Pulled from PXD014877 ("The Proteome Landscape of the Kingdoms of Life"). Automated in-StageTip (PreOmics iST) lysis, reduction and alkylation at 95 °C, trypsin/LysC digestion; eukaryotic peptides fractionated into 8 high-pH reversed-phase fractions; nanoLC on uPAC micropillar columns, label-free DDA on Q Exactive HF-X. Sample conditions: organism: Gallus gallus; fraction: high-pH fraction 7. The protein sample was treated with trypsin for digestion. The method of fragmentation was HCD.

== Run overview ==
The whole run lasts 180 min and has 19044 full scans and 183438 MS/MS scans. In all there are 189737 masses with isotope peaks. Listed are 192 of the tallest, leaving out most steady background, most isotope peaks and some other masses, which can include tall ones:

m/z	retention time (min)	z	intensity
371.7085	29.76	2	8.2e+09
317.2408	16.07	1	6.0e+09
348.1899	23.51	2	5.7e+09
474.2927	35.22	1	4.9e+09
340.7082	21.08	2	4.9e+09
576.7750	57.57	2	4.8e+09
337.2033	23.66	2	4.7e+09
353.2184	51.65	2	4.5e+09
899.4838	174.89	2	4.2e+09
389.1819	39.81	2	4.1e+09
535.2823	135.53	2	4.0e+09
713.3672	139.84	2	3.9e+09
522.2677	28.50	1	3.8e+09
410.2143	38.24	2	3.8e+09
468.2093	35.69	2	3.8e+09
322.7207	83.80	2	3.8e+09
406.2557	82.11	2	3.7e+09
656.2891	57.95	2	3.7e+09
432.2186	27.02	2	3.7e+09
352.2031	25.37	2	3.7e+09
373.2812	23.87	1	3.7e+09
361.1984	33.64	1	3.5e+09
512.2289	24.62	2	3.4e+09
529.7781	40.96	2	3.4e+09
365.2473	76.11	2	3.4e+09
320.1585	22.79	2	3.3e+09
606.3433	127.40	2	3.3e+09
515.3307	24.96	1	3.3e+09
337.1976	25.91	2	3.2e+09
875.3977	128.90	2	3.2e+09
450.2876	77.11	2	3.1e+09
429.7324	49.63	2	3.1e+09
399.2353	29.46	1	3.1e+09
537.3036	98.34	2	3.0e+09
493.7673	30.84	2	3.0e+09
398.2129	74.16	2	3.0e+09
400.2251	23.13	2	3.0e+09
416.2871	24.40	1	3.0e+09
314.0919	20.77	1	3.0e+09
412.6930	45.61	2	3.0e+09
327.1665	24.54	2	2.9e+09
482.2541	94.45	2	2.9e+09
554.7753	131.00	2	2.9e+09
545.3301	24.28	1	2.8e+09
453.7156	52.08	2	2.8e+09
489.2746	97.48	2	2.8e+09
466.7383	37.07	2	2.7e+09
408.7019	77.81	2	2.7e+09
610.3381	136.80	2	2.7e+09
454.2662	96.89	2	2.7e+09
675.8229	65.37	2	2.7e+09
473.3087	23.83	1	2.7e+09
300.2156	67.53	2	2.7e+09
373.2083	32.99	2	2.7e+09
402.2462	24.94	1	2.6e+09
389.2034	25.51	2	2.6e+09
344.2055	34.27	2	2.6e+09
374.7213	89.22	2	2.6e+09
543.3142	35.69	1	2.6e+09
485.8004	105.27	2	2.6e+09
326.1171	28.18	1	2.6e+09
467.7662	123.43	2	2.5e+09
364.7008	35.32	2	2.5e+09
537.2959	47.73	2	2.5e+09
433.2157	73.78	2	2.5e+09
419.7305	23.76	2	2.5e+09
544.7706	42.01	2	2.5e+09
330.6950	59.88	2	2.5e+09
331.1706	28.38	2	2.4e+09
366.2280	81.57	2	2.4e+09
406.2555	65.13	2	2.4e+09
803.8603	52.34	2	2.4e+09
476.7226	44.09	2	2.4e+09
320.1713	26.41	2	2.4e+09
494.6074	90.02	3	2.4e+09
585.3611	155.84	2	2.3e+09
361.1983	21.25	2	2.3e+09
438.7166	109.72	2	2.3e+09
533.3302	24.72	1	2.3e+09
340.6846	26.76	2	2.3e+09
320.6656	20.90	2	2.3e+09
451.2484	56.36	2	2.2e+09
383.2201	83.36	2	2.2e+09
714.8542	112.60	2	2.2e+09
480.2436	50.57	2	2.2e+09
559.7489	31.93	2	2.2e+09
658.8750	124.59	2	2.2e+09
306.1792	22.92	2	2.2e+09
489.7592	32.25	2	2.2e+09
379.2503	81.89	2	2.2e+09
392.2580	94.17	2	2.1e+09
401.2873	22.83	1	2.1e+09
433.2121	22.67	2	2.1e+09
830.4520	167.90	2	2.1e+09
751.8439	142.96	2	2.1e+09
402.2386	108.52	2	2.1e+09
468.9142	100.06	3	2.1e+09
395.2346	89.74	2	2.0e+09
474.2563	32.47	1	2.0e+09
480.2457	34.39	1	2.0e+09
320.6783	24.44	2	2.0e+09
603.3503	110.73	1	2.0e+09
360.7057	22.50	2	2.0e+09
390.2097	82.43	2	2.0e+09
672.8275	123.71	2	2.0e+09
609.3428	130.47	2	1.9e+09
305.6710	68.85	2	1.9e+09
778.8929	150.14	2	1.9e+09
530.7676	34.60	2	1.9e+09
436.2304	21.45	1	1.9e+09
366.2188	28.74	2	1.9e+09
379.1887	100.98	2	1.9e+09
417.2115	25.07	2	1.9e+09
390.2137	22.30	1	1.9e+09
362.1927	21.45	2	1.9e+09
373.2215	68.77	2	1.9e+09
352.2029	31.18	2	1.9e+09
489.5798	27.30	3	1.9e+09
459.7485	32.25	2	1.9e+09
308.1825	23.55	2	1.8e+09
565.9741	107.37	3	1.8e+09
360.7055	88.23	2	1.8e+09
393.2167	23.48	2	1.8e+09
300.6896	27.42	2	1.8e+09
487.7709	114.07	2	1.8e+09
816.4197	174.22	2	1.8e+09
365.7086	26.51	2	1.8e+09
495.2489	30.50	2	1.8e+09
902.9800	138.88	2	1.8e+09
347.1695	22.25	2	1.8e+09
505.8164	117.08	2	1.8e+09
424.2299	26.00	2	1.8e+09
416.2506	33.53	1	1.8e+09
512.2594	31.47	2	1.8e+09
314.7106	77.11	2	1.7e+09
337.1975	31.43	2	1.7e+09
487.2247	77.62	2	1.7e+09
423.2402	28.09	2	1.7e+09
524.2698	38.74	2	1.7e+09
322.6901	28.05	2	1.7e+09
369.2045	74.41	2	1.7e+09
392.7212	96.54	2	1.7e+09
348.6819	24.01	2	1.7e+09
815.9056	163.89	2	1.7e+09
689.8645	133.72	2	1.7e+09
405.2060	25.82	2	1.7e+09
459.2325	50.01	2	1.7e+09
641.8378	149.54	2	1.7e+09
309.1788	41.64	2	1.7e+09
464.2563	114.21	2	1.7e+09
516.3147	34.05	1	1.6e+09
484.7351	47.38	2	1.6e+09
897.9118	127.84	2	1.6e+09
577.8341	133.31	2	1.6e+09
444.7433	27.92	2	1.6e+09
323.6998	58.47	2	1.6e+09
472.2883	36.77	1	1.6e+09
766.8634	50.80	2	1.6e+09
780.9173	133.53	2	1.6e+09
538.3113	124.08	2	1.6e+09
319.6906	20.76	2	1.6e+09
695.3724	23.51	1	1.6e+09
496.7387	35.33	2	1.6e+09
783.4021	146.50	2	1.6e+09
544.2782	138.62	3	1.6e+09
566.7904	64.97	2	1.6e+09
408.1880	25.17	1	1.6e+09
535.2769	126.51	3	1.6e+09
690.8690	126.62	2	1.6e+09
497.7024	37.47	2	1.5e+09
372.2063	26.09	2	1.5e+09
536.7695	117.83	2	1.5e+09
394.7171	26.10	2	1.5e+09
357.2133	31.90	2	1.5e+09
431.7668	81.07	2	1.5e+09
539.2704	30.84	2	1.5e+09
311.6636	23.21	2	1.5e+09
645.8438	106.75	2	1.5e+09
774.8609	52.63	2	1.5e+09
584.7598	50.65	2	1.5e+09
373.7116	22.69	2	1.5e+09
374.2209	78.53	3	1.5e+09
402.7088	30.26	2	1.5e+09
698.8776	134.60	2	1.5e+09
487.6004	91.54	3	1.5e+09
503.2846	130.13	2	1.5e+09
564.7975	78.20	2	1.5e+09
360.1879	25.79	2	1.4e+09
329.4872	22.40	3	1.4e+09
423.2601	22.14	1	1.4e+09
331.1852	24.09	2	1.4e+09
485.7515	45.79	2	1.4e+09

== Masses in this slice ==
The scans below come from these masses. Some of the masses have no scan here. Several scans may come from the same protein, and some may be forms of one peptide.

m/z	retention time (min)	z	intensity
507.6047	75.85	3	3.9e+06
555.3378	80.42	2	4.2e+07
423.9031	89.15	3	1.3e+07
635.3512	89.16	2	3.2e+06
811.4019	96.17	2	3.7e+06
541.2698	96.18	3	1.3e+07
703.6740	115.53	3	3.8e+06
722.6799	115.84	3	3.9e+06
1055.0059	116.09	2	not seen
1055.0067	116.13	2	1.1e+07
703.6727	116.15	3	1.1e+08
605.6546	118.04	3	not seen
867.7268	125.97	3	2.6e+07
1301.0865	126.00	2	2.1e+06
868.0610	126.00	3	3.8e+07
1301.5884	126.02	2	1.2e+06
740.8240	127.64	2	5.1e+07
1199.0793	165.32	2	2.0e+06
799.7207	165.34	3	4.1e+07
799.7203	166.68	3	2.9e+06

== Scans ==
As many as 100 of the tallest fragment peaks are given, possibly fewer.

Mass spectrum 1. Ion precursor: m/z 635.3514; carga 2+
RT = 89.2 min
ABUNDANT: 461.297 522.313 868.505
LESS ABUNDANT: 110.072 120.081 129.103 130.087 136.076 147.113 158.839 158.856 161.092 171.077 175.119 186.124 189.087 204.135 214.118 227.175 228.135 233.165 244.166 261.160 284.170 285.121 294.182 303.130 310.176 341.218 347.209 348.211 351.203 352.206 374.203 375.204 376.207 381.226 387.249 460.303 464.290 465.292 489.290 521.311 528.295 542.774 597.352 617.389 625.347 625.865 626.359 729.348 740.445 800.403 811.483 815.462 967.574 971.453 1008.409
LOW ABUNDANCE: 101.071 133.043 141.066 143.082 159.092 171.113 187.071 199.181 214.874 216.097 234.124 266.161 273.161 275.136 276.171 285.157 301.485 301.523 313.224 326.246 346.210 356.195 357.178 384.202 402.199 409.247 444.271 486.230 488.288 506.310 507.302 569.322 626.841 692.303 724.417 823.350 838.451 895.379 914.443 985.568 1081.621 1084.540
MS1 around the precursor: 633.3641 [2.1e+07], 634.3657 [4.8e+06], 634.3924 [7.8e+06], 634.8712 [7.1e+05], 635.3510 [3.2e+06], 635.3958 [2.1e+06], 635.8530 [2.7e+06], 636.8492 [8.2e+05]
Annotated peaks: imm H 110.072; imm F 120.081; y1-H2O 129.103; y1-NH3 130.087; y1 147.113; a2 161.092; b2-H2O 171.077; b2 189.087; VGA internal 228.135; y2 244.166; a3 275.136; b3-H2O 285.121; b3 303.130; VGAI internal 341.218; a4 374.203; y3 381.226; VFH internal 384.202; b4 402.199; y4 528.295; precursor-NH3²⁺ 626.841; y6 740.445; y7 811.483; y8 868.505; y9 967.574; y10 1081.621
Top hit: STNVGAIVFHPK (confidence 99%)
Protein: U4/U6 small nuclear ribonucleoprotein Prp4 (PRPF4, A0A8V1AGK5)

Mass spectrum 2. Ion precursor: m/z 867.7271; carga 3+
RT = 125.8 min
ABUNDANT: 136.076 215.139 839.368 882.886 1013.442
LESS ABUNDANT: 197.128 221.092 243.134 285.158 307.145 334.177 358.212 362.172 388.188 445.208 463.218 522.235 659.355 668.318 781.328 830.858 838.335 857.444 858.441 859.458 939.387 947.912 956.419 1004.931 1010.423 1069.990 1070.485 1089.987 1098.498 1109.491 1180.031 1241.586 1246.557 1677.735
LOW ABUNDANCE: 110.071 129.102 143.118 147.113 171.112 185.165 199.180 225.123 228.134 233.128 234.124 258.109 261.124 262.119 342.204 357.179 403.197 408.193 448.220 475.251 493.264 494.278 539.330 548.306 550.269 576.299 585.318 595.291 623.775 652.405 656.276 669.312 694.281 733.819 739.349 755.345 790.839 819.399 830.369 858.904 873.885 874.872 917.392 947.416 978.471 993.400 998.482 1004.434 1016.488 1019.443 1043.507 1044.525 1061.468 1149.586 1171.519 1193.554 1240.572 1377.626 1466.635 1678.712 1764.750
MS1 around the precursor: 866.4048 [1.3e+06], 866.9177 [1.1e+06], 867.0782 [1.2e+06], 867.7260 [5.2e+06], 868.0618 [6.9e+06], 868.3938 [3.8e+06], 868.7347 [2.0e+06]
Annotated peaks: imm H 110.071; y1-H2O 129.102; imm Y 136.076; GL-CO internal 143.118; y1 147.113; GL internal 171.112; a2 215.139; YG internal 221.092; b2-H2O 225.123; LN internal 228.134; NF-CO internal 234.124; b2 243.134; NF internal 262.119; GLN internal 285.158; y2 307.145; IYG internal 334.177; b3-H2O 388.188; y3 408.193; b4-H2O 445.208; YGLN internal 448.220; b4 463.218; y4 522.235; a5 548.306; b5 576.299; y12²⁺ 623.775; PNGYHV internal 668.318; y6 694.281; y14²⁺ 733.819; y7 781.328; y15²⁺ 790.839; b7-H2O 819.399; y16-H2O²⁺ 830.369; y16-NH3²⁺ 830.858; y8 838.335; y16²⁺ 839.368; y17-H2O²⁺ 873.885; y17²⁺ 882.886; y9 939.387; y18-H2O²⁺ 947.416; y18-NH3²⁺ 947.912; y18²⁺ 956.419; y10-NH3 993.400; y19-H2O²⁺ 1004.434; y19-NH3²⁺ 1004.931; y10 1010.423; y19²⁺ 1013.442; y20-NH3²⁺ 1061.468; y20²⁺ 1069.990; y20²⁺ isotope 1070.485; y21-NH3²⁺ 1089.987; y21²⁺ 1098.498; y11 1109.491; y22-NH3²⁺ 1171.519; y22²⁺ 1180.031; y12 1246.557; y14 1466.635; y16 1677.735; y17 1764.750
Top hit: EIYGLNFSPNGYHVATGSGDNTC(cam)K (confidence 99%)
Protein: U4/U6 small nuclear ribonucleoprotein Prp4 (PRPF4, A0A8V1AGK5)

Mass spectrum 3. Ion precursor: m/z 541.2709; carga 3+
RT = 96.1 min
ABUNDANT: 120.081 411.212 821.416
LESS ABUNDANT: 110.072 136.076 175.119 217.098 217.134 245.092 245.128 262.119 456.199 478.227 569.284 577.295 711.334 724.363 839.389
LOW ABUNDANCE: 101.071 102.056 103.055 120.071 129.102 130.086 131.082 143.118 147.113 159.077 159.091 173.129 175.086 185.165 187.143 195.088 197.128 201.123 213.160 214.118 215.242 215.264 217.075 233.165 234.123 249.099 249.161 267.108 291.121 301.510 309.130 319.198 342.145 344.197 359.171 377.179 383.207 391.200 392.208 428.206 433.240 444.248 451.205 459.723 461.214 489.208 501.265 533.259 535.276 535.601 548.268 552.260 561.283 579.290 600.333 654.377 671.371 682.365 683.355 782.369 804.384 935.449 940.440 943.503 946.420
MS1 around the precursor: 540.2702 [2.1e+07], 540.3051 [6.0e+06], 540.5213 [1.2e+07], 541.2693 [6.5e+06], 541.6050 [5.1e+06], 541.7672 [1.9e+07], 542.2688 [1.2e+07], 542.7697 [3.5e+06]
Annotated peaks: imm H 110.072; imm F 120.081; y1-H2O 129.102; y1-NH3 130.086; imm Y 136.076; y1 147.113; b2 195.088; y2-NH3 201.123; b3-H2O 291.121; b3 309.130; y3 319.198; b7-H2O²⁺ 383.207; b7²⁺ 392.208; a4 428.206; y4 433.240; b4 456.199; y5 548.268; b5-NH3 552.260; b5 569.284; a6 654.377; b6 682.365; y6 711.334; y7 782.369; y8 839.389; y9 940.440
Top hit: HGNFLLTGAYDNTAK (confidence 99%)
Protein: U4/U6 small nuclear ribonucleoprotein Prp4 (PRPF4, A0A8V1AGK5)

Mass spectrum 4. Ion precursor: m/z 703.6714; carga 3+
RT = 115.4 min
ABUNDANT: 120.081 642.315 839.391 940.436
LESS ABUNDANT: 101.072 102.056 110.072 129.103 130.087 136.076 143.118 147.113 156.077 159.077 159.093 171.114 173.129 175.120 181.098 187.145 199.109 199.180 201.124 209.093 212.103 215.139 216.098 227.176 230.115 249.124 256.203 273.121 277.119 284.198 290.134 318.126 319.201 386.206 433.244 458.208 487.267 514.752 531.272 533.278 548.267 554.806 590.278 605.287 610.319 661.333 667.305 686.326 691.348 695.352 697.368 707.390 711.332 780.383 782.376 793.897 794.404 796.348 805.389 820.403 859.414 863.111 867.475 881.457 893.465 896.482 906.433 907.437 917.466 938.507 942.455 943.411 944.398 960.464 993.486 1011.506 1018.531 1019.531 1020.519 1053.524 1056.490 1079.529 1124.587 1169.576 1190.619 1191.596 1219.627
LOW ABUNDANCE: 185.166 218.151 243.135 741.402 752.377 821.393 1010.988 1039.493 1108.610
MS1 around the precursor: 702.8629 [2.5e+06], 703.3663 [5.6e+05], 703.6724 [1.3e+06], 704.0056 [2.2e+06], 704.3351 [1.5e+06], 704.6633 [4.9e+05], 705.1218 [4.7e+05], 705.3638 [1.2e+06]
Against scan 3, the neutral mass is about 487.20 Da heavier. Shared peaks include scan 3's y1, y3, y4, y5, y6, y7, y8 and y9. Moved by the same mass: scan 3's b3 to 796.348 (b7 here), b4 to 943.411 (b8 here), b5 to 1056.490 (b9 here), b6 to 1169.576 (b10 here).
Annotated peaks: imm E 102.056; imm H 110.072; imm F 120.081; y1-H2O 129.103; y1-NH3 130.087; imm Y 136.076; y1 147.113; y2-NH3 201.124; TGA-H2O internal 212.103; y2 218.151; TGA internal 230.115; a2 249.124; b2 277.119; y3 319.201; y4 433.244; y5 548.267; y6 711.332; y7 782.376; b7 796.348; y8-H2O 821.393; y8 839.391; y16-H2O²⁺ 859.414; y9 940.436; b8 943.411; y10 1053.524; b9 1056.490; b10 1169.576
Top hit: FEPNHGNFLLTGAYDNTAK (confidence 99%)
Protein: U4/U6 small nuclear ribonucleoprotein Prp4 (PRPF4, A0A8V1AGK5)

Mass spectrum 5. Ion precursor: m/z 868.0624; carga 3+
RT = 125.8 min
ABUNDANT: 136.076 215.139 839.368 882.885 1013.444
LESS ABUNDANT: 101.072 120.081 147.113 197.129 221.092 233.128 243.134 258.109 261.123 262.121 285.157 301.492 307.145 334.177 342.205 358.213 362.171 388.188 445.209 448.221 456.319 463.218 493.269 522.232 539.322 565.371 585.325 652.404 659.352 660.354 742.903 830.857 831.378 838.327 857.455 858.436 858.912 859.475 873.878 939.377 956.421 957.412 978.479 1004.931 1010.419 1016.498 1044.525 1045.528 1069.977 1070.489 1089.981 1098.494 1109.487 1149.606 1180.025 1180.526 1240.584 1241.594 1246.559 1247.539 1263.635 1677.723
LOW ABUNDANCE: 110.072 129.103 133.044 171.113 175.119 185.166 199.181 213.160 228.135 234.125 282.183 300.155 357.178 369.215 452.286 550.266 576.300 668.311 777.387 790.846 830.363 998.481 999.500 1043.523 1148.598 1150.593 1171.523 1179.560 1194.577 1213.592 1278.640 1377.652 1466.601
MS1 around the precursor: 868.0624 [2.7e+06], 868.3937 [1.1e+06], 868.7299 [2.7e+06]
Annotated peaks: imm H 110.072; imm F 120.081; y1-H2O 129.103; imm C(cam) 133.044; imm Y 136.076; y1 147.113; GL internal 171.113; a2 215.139; YG internal 221.092; LN internal 228.135; NF-CO internal 234.125; b2 243.134; NF internal 262.121; GLN internal 285.157; y2 307.145; IYG internal 334.177; b3-H2O 388.188; b4-H2O 445.209; YGLN internal 448.221; b4 463.218; y4 522.232; b5 576.300; PNGYHV internal 668.311; y15²⁺ 790.846; y16-H2O²⁺ 830.363; y16-NH3²⁺ 830.857; y8 838.327; y16²⁺ 839.368; y17-H2O²⁺ 873.878; y17²⁺ 882.885; y9 939.377; y18²⁺ 956.421; y19-NH3²⁺ 1004.931; y10 1010.419; y19²⁺ 1013.444; y20²⁺ 1069.977; y21-NH3²⁺ 1089.981; y21²⁺ 1098.494; y11 1109.487; y22-NH3²⁺ 1171.523; y22²⁺ 1180.025; y22²⁺ isotope 1180.526; y12 1246.559; y16 1677.723
Top hit: EIYGLNFSPNGYHVATGSGDNTC(cam)K as its M+1 isotope (confidence 99%)
Protein: U4/U6 small nuclear ribonucleoprotein Prp4 (PRPF4, A0A8V1AGK5)

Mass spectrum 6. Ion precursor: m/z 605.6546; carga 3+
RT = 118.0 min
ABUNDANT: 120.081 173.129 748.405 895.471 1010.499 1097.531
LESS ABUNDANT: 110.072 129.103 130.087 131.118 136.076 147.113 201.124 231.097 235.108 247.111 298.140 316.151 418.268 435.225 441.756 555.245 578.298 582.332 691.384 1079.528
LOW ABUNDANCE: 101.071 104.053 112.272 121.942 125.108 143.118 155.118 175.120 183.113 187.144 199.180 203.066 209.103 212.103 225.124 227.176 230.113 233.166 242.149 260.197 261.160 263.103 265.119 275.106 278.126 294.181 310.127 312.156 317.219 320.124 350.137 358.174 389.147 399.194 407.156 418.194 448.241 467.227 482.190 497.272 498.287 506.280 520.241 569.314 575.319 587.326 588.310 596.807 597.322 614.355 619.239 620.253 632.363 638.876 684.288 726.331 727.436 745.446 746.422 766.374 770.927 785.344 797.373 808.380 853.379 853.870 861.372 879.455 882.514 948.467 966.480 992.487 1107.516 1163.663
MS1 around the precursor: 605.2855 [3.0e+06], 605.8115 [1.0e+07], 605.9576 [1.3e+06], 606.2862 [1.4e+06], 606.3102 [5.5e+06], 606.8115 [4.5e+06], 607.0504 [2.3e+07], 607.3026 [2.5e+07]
Annotated peaks: nothing assigned
Top hit: none found

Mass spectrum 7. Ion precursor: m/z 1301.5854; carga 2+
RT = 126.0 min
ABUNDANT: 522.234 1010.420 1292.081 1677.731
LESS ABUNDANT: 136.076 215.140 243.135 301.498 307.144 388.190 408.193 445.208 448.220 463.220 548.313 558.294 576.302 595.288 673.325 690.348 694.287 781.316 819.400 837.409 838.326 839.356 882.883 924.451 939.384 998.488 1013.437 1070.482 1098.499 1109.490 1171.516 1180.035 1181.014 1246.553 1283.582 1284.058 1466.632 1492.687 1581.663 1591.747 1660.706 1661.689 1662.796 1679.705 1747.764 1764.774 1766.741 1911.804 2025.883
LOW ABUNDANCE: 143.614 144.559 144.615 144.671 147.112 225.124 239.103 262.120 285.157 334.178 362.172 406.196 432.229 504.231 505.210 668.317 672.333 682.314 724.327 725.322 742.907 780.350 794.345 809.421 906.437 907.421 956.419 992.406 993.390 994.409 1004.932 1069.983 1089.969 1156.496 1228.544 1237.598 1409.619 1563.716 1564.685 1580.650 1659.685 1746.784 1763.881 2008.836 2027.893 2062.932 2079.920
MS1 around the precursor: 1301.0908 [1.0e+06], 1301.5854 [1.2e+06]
Annotated peaks: imm Y 136.076; y1 147.112; a2 215.140; b2-H2O 225.124; b2 243.135; NF internal 262.120; GLN internal 285.157; y2 307.144; IYG internal 334.178; b3-H2O 388.190; b3 406.196; y3 408.193; b4-H2O 445.208; YGLN internal 448.220; b4 463.220; y4-H2O 504.231; y4-NH3 505.210; y4 522.234; b5-H2O 558.294; b5 576.302; PNGYHV internal 668.317; b6-H2O 672.333; b6-NH3 673.325; b6 690.348; y6 694.287; y7 781.316; a7 809.421; b7-H2O 819.400; b7 837.409; y8 838.326; y16²⁺ 839.356; y17²⁺ 882.883; b8-H2O 906.437; b8-NH3 907.421; b8 924.451; y9 939.384; y18²⁺ 956.419; y10-H2O 992.406; y10-NH3 993.390; y19-NH3²⁺ 1004.932; y10 1010.420; y19²⁺ 1013.437; y20²⁺ 1069.983; y20²⁺ isotope 1070.482; y21-NH3²⁺ 1089.969; y21²⁺ 1098.499; y11 1109.490; y22-NH3²⁺ 1171.516; y22²⁺ 1180.035; y12-H2O 1228.544; y12 1246.553; precursor-H2O²⁺ 1292.081; y13 1409.619; y14 1466.632; b13 1492.687; y15 1580.650; y15 isotope 1581.663; b14 1591.747; y16-NH3 1660.706; b15 1662.796; y16 1677.731; b16-NH3 1746.784; y17-NH3 1747.764; y17 1764.774; y18 1911.804; y19-NH3 2008.836; y19 2025.883; b20-NH3 2062.932; b20 2079.920
Top hit: EIYGLNFSPNGYHVATGSGDNTC(cam)K as its M+1 isotope (confidence 99%)
Protein: U4/U6 small nuclear ribonucleoprotein Prp4 (PRPF4, A0A8V1AGK5)

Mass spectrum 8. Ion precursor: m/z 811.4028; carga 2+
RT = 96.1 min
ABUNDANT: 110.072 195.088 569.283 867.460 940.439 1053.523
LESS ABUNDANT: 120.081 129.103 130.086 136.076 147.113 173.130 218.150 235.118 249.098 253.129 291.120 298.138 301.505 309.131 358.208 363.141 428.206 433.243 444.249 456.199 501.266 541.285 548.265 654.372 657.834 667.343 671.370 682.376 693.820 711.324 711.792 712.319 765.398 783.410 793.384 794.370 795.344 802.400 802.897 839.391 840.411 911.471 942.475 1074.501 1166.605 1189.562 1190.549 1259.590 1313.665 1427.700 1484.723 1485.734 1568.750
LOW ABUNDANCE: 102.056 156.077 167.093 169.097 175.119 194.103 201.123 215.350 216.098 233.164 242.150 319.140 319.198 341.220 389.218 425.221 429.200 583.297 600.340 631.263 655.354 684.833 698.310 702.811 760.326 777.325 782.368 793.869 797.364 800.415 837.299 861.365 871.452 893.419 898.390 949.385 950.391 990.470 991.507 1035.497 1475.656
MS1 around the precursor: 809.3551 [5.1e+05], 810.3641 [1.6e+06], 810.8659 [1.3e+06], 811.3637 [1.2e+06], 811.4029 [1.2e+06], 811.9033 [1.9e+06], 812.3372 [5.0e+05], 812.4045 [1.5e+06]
Same neutral mass as scan 3, in a different charge state and at about the same time. The peaks in common include that scan's y1, y3, y4, y5, y6, y7, y8 and y9.
Annotated peaks: imm H 110.072; imm F 120.081; y1-H2O 129.103; y1-NH3 130.086; imm Y 136.076; y1 147.113; a2 167.093; b2 195.088; y2-NH3 201.123; NT internal 216.098; y2 218.150; b3-H2O 291.120; b3 309.131; GNF internal 319.140; y3 319.198; a4 428.206; y4 433.243; b4 456.199; a5 541.285; y5 548.265; b5 569.283; a6 654.372; b6 682.376; b13-H2O²⁺ 693.820; y6 711.324; b7-H2O 765.398; y7 782.368; b7 783.410; precursor-H2O²⁺ 802.400; precursor-NH3²⁺ 802.897; y8 839.391; b9 911.471; y9 940.439; y10-H2O 1035.497; y10 1053.523; y11 1166.605; b11 1189.562; y12 1313.665; y13 1427.700; y14 1484.723; y14 isotope 1485.734
Top hit: HGNFLLTGAYDNTAK (confidence 99%)
Protein: U4/U6 small nuclear ribonucleoprotein Prp4 (PRPF4, A0A8V1AGK5)

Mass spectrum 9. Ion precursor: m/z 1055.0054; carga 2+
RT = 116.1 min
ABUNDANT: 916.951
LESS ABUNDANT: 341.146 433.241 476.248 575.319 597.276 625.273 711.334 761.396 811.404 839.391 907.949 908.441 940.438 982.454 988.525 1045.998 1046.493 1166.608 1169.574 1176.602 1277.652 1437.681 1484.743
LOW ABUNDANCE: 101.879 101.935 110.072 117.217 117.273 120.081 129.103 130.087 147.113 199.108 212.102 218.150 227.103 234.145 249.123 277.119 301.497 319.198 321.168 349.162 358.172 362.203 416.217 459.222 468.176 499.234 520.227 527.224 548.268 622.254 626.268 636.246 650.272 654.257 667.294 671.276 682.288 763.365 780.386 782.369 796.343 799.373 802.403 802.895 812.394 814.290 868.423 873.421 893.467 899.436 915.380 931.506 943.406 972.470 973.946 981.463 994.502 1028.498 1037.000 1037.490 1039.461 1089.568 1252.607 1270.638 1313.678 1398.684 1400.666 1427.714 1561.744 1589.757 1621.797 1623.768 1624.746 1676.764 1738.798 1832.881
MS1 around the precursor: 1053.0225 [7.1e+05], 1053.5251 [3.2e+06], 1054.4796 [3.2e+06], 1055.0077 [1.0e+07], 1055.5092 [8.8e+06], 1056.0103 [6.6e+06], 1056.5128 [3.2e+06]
The same neutral mass as scan 4, at another charge. Recurring here: that scan's y2, y3, y4, y5, y6, y7, y8 and y9.
Annotated peaks: imm H 110.072; imm F 120.081; y1-H2O 129.103; y1-NH3 130.087; y1 147.113; EP-CO internal 199.108; PN internal 212.102; y2 218.150; EP internal 227.103; a2 249.123; b2 277.119; y3 319.198; EPN internal 341.146; PNH internal 349.162; y4-NH3 416.217; y4 433.241; PNHGN internal 520.227; y5 548.268; a5 597.276; b5 625.273; PNHGNF internal 667.294; y6 711.334; y7 782.369; b7 796.343; y15-H2O²⁺ 802.403; y15-NH3²⁺ 802.895; y15²⁺ 811.404; y8 839.391; y16²⁺ 868.423; y17-H2O²⁺ 907.949; y17-NH3²⁺ 908.441; y17²⁺ 916.951; y9 940.438; b8 943.406; y18-H2O²⁺ 972.470; b9-NH3 1039.461; precursor-H2O²⁺ 1045.998; precursor-NH3²⁺ 1046.493; y11 1166.608; b10 1169.574; b11-H2O 1252.607; y12 1313.678; b13 1398.684; y13 1427.714; y14 1484.743; b14 1561.744; y15 1621.797; b15 1676.764; y17 1832.881
Top hit: FEPNHGNFLLTGAYDNTAK (confidence 99%)
Protein: U4/U6 small nuclear ribonucleoprotein Prp4 (PRPF4, A0A8V1AGK5)

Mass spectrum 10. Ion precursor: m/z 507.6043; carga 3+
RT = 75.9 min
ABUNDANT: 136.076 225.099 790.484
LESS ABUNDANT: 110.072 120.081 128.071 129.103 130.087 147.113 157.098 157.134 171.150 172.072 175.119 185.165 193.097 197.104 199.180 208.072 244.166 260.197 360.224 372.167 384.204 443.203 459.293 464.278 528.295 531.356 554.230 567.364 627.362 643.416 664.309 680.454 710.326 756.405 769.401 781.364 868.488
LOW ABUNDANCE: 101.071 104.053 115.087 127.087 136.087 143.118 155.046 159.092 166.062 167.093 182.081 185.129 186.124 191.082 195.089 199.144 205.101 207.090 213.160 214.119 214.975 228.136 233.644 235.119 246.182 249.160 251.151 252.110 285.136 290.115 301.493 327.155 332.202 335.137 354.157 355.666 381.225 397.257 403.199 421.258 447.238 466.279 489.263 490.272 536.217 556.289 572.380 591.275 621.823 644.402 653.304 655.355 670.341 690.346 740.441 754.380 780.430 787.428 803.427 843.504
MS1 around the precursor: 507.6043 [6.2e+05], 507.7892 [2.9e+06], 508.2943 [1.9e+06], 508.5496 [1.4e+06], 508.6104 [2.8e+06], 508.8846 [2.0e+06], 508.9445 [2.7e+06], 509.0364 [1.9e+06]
Annotated peaks: imm H 110.072; imm F 120.081; y1-H2O 129.103; y1-NH3 130.087; y1 147.113; VGA internal 228.136; y2 244.166; b2 252.110; b6²⁺ 327.155; b7²⁺ 355.666; y3 381.225; VFH internal 384.204; y4 528.295; b5-H2O 536.217; b5 554.230; y5 627.362; b6 653.304; b7 710.326; y6 740.441; b8 781.364
Top hit: (cam)-GHSTNVGAIVFHPK (confidence 40%); else GH(cam)STNVGAIVFHPK (confidence 30%)
Protein: U4/U6 small nuclear ribonucleoprotein Prp4 (PRPF4, A0A8V1AGK5), if the peptide is right

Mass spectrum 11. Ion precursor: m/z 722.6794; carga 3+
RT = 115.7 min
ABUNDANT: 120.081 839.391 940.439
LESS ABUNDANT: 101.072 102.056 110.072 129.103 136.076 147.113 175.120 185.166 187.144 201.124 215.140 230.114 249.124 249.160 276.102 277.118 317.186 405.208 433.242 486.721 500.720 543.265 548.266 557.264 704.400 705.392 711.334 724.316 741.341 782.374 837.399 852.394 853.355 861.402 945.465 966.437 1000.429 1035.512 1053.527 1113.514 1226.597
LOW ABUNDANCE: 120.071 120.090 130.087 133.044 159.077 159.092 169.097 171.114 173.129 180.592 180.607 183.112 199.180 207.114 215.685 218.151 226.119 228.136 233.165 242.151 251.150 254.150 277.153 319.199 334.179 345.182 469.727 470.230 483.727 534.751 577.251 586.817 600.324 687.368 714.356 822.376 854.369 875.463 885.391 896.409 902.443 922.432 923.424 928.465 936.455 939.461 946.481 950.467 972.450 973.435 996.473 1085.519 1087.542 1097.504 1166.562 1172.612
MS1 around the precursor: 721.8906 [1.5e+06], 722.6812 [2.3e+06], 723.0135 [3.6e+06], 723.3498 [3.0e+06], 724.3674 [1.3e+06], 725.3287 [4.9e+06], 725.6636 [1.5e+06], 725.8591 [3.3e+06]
Against scan 9, the neutral mass is about 57.02 Da heavier. Shared peaks include that scan's y2, y3, y4, y5, y6, y7, y8 and y9. Shifted by that mass, divided by the ion's charge: that scan's b7 to 853.355, b8 to 1000.429, b10 to 1226.597, y17²⁺ to 945.465.
Annotated peaks: imm E 102.056; imm H 110.072; imm F 120.081; y1-H2O 129.103; y1-NH3 130.087; imm Y 136.076; y1 147.113; TG internal 159.077; LT-CO internal 187.144; y2-NH3 201.124; LT internal 215.140; y2 218.151; TGA internal 230.114; a2 249.124; b2 277.118; y3 319.199; y4 433.242; b8²⁺ 500.720; y5 548.266; b9²⁺ 557.264; PNH(cam)GN internal 577.251; y6 711.334; y13²⁺ 714.356; PNH(cam)GNF internal 724.316; y7 782.374; y8-NH3 822.376; y8 839.391; b7 853.355; y9-H2O 922.432; y9-NH3 923.424; y17-H2O²⁺ 936.455; y9 940.439; y17²⁺ 945.465; b17-NH3²⁺ 966.437; b8 1000.429; y10-H2O 1035.512; y10 1053.527; a9 1085.519; b9 1113.514; b10 1226.597
Top hit: FEPNH(cam)GNFLLTGAYDNTAK (confidence 70%)
Protein: U4/U6 small nuclear ribonucleoprotein Prp4 (PRPF4, A0A8V1AGK5), if the peptide is right

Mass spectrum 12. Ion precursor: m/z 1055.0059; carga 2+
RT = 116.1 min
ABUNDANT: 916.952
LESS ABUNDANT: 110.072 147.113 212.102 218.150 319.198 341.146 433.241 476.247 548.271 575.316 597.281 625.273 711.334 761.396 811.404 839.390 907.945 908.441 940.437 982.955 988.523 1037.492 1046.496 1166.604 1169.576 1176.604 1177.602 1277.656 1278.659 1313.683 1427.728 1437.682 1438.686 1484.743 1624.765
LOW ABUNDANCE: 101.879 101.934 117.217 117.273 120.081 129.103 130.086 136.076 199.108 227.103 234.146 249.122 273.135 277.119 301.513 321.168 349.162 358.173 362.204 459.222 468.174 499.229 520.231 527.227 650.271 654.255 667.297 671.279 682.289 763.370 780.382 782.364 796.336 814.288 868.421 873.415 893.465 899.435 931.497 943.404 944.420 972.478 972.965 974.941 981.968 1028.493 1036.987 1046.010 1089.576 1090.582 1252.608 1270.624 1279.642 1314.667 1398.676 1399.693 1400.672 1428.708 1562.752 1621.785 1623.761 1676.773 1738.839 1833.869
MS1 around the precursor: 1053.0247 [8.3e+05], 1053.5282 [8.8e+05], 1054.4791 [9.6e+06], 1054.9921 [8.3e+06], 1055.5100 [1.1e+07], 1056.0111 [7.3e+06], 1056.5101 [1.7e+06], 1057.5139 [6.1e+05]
Same precursor as scan 9 and at about the same time. Shared peaks include that scan's y11, y12, y13, y14, y15, y15²⁺, y16²⁺ and y17²⁺.
Annotated peaks: imm H 110.072; imm F 120.081; y1-H2O 129.103; y1-NH3 130.086; imm Y 136.076; y1 147.113; EP-CO internal 199.108; PN internal 212.102; y2 218.150; EP internal 227.103; a2 249.122; b2 277.119; y3 319.198; EPN internal 341.146; PNH internal 349.162; y4 433.241; b9-NH3²⁺ 520.231; y5 548.271; a5 597.281; b5 625.273; PNHGNF internal 667.297; b6 682.289; y6 711.334; y7 782.364; b7 796.336; y15²⁺ 811.404; y8 839.390; y16²⁺ 868.421; y17-H2O²⁺ 907.945; y17-NH3²⁺ 908.441; y17²⁺ 916.952; y9 940.437; b8 943.404; y18-H2O²⁺ 972.478; precursor-H2O²⁺ 1046.010; precursor-NH3²⁺ 1046.496; y11 1166.604; b10 1169.576; b11-H2O 1252.608; b11 1270.624; y12 1313.683; b13 1398.676; y13 1427.728; y14 1484.743; y15 1621.785; b15 1676.773
Top hit: FEPNHGNFLLTGAYDNTAK (confidence 99%)
Protein: U4/U6 small nuclear ribonucleoprotein Prp4 (PRPF4, A0A8V1AGK5)

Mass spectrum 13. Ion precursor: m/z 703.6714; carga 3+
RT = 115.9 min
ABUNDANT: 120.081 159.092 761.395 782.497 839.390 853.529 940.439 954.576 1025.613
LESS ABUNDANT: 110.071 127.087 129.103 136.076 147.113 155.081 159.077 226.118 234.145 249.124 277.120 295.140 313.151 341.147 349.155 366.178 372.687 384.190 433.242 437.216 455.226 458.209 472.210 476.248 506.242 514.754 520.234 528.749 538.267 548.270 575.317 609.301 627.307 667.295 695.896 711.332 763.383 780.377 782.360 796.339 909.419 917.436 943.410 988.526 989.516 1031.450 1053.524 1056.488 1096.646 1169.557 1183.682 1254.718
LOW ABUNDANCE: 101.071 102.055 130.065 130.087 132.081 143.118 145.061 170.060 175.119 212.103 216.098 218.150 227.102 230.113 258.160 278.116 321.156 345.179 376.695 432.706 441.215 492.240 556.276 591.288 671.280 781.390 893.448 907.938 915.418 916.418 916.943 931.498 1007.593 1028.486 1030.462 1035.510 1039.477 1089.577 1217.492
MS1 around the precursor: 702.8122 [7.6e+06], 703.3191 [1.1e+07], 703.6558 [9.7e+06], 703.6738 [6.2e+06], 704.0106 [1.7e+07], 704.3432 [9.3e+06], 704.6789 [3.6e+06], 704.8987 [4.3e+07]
Same precursor as scan 4. Shared peaks include that scan's y2, y4, y5, y6, y7, y8, y9 and y10.
Annotated peaks: imm E 102.055; imm H 110.071; imm F 120.081; y1-H2O 129.103; y1-NH3 130.087; imm Y 136.076; y1 147.113; TGA-H2O internal 212.103; y2 218.150; TGA internal 230.113; a2 249.124; b2 277.120; EPN internal 341.147; y4 433.242; b8²⁺ 472.210; b9-NH3²⁺ 520.234; b9²⁺ 528.749; y5 548.270; b11-NH3²⁺ 627.307; PNHGNF internal 667.295; y6 711.332; y7 782.360; b7 796.339; y8 839.390; y17-H2O²⁺ 907.938; a8 915.418; a8 isotope 916.418; y17²⁺ 916.943; y17²⁺ isotope 917.436; y9 940.439; b8 943.410; y10-H2O 1035.510; b9-NH3 1039.477; y10 1053.524; b9 1056.488
Top hit: FEPNHGNFLLTGAYDNTAK (confidence 99%)
Protein: U4/U6 small nuclear ribonucleoprotein Prp4 (PRPF4, A0A8V1AGK5)

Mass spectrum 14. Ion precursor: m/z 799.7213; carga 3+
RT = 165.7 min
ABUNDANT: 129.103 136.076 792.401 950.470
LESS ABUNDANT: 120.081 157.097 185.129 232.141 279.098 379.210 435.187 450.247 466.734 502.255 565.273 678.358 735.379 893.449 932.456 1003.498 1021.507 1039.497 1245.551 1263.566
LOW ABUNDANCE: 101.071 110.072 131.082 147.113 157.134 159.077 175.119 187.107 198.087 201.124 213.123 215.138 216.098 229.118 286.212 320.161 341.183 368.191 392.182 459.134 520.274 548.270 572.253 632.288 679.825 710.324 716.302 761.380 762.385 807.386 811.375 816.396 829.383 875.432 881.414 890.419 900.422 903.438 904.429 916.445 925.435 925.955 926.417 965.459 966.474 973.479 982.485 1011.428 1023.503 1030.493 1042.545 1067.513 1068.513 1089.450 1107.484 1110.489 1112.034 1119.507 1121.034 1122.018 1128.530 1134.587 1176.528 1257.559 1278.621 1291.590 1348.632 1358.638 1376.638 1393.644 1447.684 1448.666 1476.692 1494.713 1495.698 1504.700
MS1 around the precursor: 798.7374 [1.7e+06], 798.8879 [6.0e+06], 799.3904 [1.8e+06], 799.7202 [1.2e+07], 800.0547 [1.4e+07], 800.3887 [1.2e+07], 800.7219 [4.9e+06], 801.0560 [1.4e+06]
Annotated peaks: imm H 110.072; imm F 120.081; a2 129.103; GT-CO internal 131.082; imm Y 136.076; b2 157.097; IA-CO internal 157.134; GT internal 159.077; y1 175.119; IA internal 185.129; GTG-H2O internal 198.087; SL internal 201.124; GTG internal 216.098; DI internal 229.118; y2 232.141; YD internal 279.098; b3 320.161; y7²⁺ 368.191; y3 379.210; YDI internal 392.182; b4 435.187; y4 450.247; y10-H2O²⁺ 466.734; y11-H2O²⁺ 502.255; a5 520.274; b5 548.270; y5 565.273; b12²⁺ 632.288; y6 678.358; b13-H2O²⁺ 679.825; y7 735.379; y8 792.401; y17-H2O²⁺ 807.386; y17²⁺ 816.396; y9-H2O 875.432; y18-NH3²⁺ 881.414; y9 893.449; b8 903.438; y19-H2O²⁺ 916.445; y10-H2O 932.456; y10 950.470; b20-H2O²⁺ 965.459; y20-NH3²⁺ 973.479; y11-H2O 1003.498; y11 1021.507; y21-H2O²⁺ 1030.493; y21²⁺ 1039.497; b10 1119.507; y22²⁺ 1121.034; y12 1134.587; b11 1176.528; b12-H2O 1245.551; b12 1263.566; b13-H2O 1358.638; b13 1376.638; b14 1447.684; y16 1494.713; b15 1504.700
Top hit: GVYDIAFHTDGSLAGTGGLDAFGR (confidence 99%)
Protein: U4/U6 small nuclear ribonucleoprotein Prp4 (PRPF4, A0A8V1AGK5)

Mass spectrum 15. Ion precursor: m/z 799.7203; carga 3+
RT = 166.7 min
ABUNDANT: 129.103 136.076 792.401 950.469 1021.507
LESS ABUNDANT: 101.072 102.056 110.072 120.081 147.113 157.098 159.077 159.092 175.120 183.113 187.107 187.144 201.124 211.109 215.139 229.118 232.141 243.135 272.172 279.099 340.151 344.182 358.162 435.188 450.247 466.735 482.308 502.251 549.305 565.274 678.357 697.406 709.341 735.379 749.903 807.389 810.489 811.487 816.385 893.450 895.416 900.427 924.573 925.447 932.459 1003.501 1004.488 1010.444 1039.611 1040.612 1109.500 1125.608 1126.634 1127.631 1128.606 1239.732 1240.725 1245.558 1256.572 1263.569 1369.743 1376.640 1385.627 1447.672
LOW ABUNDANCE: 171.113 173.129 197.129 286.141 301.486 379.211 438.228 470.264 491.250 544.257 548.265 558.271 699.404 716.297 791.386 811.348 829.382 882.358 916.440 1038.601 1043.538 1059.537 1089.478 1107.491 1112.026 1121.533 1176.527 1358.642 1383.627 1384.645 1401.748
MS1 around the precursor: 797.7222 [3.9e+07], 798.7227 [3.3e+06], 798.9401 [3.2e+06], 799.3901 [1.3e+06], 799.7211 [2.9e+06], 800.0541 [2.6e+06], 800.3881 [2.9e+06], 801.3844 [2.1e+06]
The same precursor as scan 14. The peaks in common include that scan's y5, y6, y7, y8, y9, y10, y11 and y17²⁺.
Annotated peaks: imm H 110.072; imm F 120.081; a2 129.103; imm Y 136.076; b2 157.098; GT internal 159.077; GL internal 171.113; SL-CO internal 173.129; y1 175.120; SL-H2O internal 183.113; SL internal 201.124; DI internal 229.118; y2 232.141; YD internal 279.099; GLD internal 286.141; y3 379.211; b4 435.188; y9-H2O²⁺ 438.228; y4 450.247; y10-H2O²⁺ 466.735; VYDI internal 491.250; y11-H2O²⁺ 502.251; b5 548.265; y5 565.274; y6 678.357; y7 735.379; y8 792.401; y17-H2O²⁺ 807.389; y17²⁺ 816.385; y9 893.450; y19-H2O²⁺ 916.440; y19²⁺ 925.447; y10-H2O 932.459; y10 950.469; y11-H2O 1003.501; b9 1004.488; y11 1021.507; b23²⁺ 1112.026; b11 1176.527; b12-H2O 1245.558; b12 1263.569; b13-H2O 1358.642; b13 1376.640; b14 1447.672
Top hit: GVYDIAFHTDGSLAGTGGLDAFGR (confidence 99%)
Protein: U4/U6 small nuclear ribonucleoprotein Prp4 (PRPF4, A0A8V1AGK5)

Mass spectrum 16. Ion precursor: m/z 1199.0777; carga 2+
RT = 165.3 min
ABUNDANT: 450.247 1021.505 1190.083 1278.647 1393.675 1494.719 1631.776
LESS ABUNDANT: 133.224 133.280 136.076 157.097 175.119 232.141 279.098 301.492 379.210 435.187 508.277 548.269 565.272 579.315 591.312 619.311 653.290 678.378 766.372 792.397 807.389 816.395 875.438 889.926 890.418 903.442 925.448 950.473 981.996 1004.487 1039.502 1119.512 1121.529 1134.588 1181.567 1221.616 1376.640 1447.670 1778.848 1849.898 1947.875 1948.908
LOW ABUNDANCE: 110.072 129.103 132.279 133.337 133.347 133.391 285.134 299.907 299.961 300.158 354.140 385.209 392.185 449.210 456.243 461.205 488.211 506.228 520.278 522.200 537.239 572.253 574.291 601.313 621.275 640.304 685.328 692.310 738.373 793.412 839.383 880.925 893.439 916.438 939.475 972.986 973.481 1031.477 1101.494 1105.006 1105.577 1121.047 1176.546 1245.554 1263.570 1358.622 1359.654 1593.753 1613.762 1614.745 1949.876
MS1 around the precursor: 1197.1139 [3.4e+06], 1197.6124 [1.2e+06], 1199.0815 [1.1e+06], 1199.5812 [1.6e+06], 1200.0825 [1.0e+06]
The same neutral mass as scan 14, at another charge and at about the same time. The peaks in common include scan 14's y9, y10, y11, y12, y16, y17²⁺, y21²⁺ and y22²⁺.
Annotated peaks: imm H 110.072; a2 129.103; imm Y 136.076; b2 157.097; y1 175.119; y2 232.141; YD internal 279.098; FH internal 285.134; DIA internal 300.158; HTD internal 354.140; y3 379.210; YDI internal 392.185; b4 435.187; y4 450.247; a5 520.278; b5 548.269; y5 565.272; a6 591.312; b6 619.311; b7 766.372; y8 792.397; y17-H2O²⁺ 807.389; y17²⁺ 816.395; y9-H2O 875.438; y18-H2O²⁺ 880.925; y18²⁺ 889.926; y9 893.439; b8 903.442; y19-H2O²⁺ 916.438; y19²⁺ 925.448; y10 950.473; y20-H2O²⁺ 972.986; y20-NH3²⁺ 973.481; y20²⁺ 981.996; b9 1004.487; y11 1021.505; y21²⁺ 1039.502; b10-H2O 1101.494; b10 1119.512; y22²⁺ 1121.047; y12 1134.588; b11 1176.546; precursor-H2O²⁺ 1190.083; y13 1221.616; b12-H2O 1245.554; b12 1263.570; y14 1278.647; b13-H2O 1358.622; b13 1376.640; y15 1393.675; b14 1447.670; y16 1494.719; y17-H2O 1613.762; y17-NH3 1614.745; y17 1631.776; y18 1778.848; y19 1849.898
Top hit: GVYDIAFHTDGSLAGTGGLDAFGR (confidence 99%)
Protein: U4/U6 small nuclear ribonucleoprotein Prp4 (PRPF4, A0A8V1AGK5)

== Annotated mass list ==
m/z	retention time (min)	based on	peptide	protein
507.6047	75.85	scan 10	(cam)-GHSTNVGAIVFHPK (only a guess)	PRPF4, if the peptide is right
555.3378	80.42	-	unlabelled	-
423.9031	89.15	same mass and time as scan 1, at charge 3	STNVGAIVFHPK	PRPF4
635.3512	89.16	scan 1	STNVGAIVFHPK	PRPF4
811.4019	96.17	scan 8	HGNFLLTGAYDNTAK	PRPF4
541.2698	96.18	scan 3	HGNFLLTGAYDNTAK	PRPF4
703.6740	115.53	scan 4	FEPNHGNFLLTGAYDNTAK	PRPF4
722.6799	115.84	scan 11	FEPNH(cam)GNFLLTGAYDNTAK (uncertain)	PRPF4, if the peptide is right
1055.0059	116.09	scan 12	FEPNHGNFLLTGAYDNTAK	PRPF4
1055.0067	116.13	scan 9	FEPNHGNFLLTGAYDNTAK	PRPF4
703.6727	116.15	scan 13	FEPNHGNFLLTGAYDNTAK	PRPF4
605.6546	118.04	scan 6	unlabelled	-
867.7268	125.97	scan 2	EIYGLNFSPNGYHVATGSGDNTC(cam)K	PRPF4
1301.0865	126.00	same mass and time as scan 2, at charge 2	EIYGLNFSPNGYHVATGSGDNTC(cam)K	PRPF4
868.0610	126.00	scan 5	EIYGLNFSPNGYHVATGSGDNTC(cam)K as its M+1 isotope	PRPF4
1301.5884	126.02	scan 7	EIYGLNFSPNGYHVATGSGDNTC(cam)K as its M+1 isotope	PRPF4
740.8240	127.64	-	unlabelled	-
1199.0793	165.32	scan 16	GVYDIAFHTDGSLAGTGGLDAFGR	PRPF4
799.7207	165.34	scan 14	GVYDIAFHTDGSLAGTGGLDAFGR	PRPF4
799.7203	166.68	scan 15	GVYDIAFHTDGSLAGTGGLDAFGR	PRPF4

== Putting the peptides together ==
- Scans 1, 2, 3, 4, 5, 7, 8, 9, 12, 13, 14, 15 and 16: 5 peptides of U4/U6 small nuclear ribonucleoprotein Prp4 (PRPF4, A0A8V1AGK5). These scans cover residues 372-383, 466-489, 508-531 and 556-574 of its 621 residues. Scans 10 and 11 may belong here too.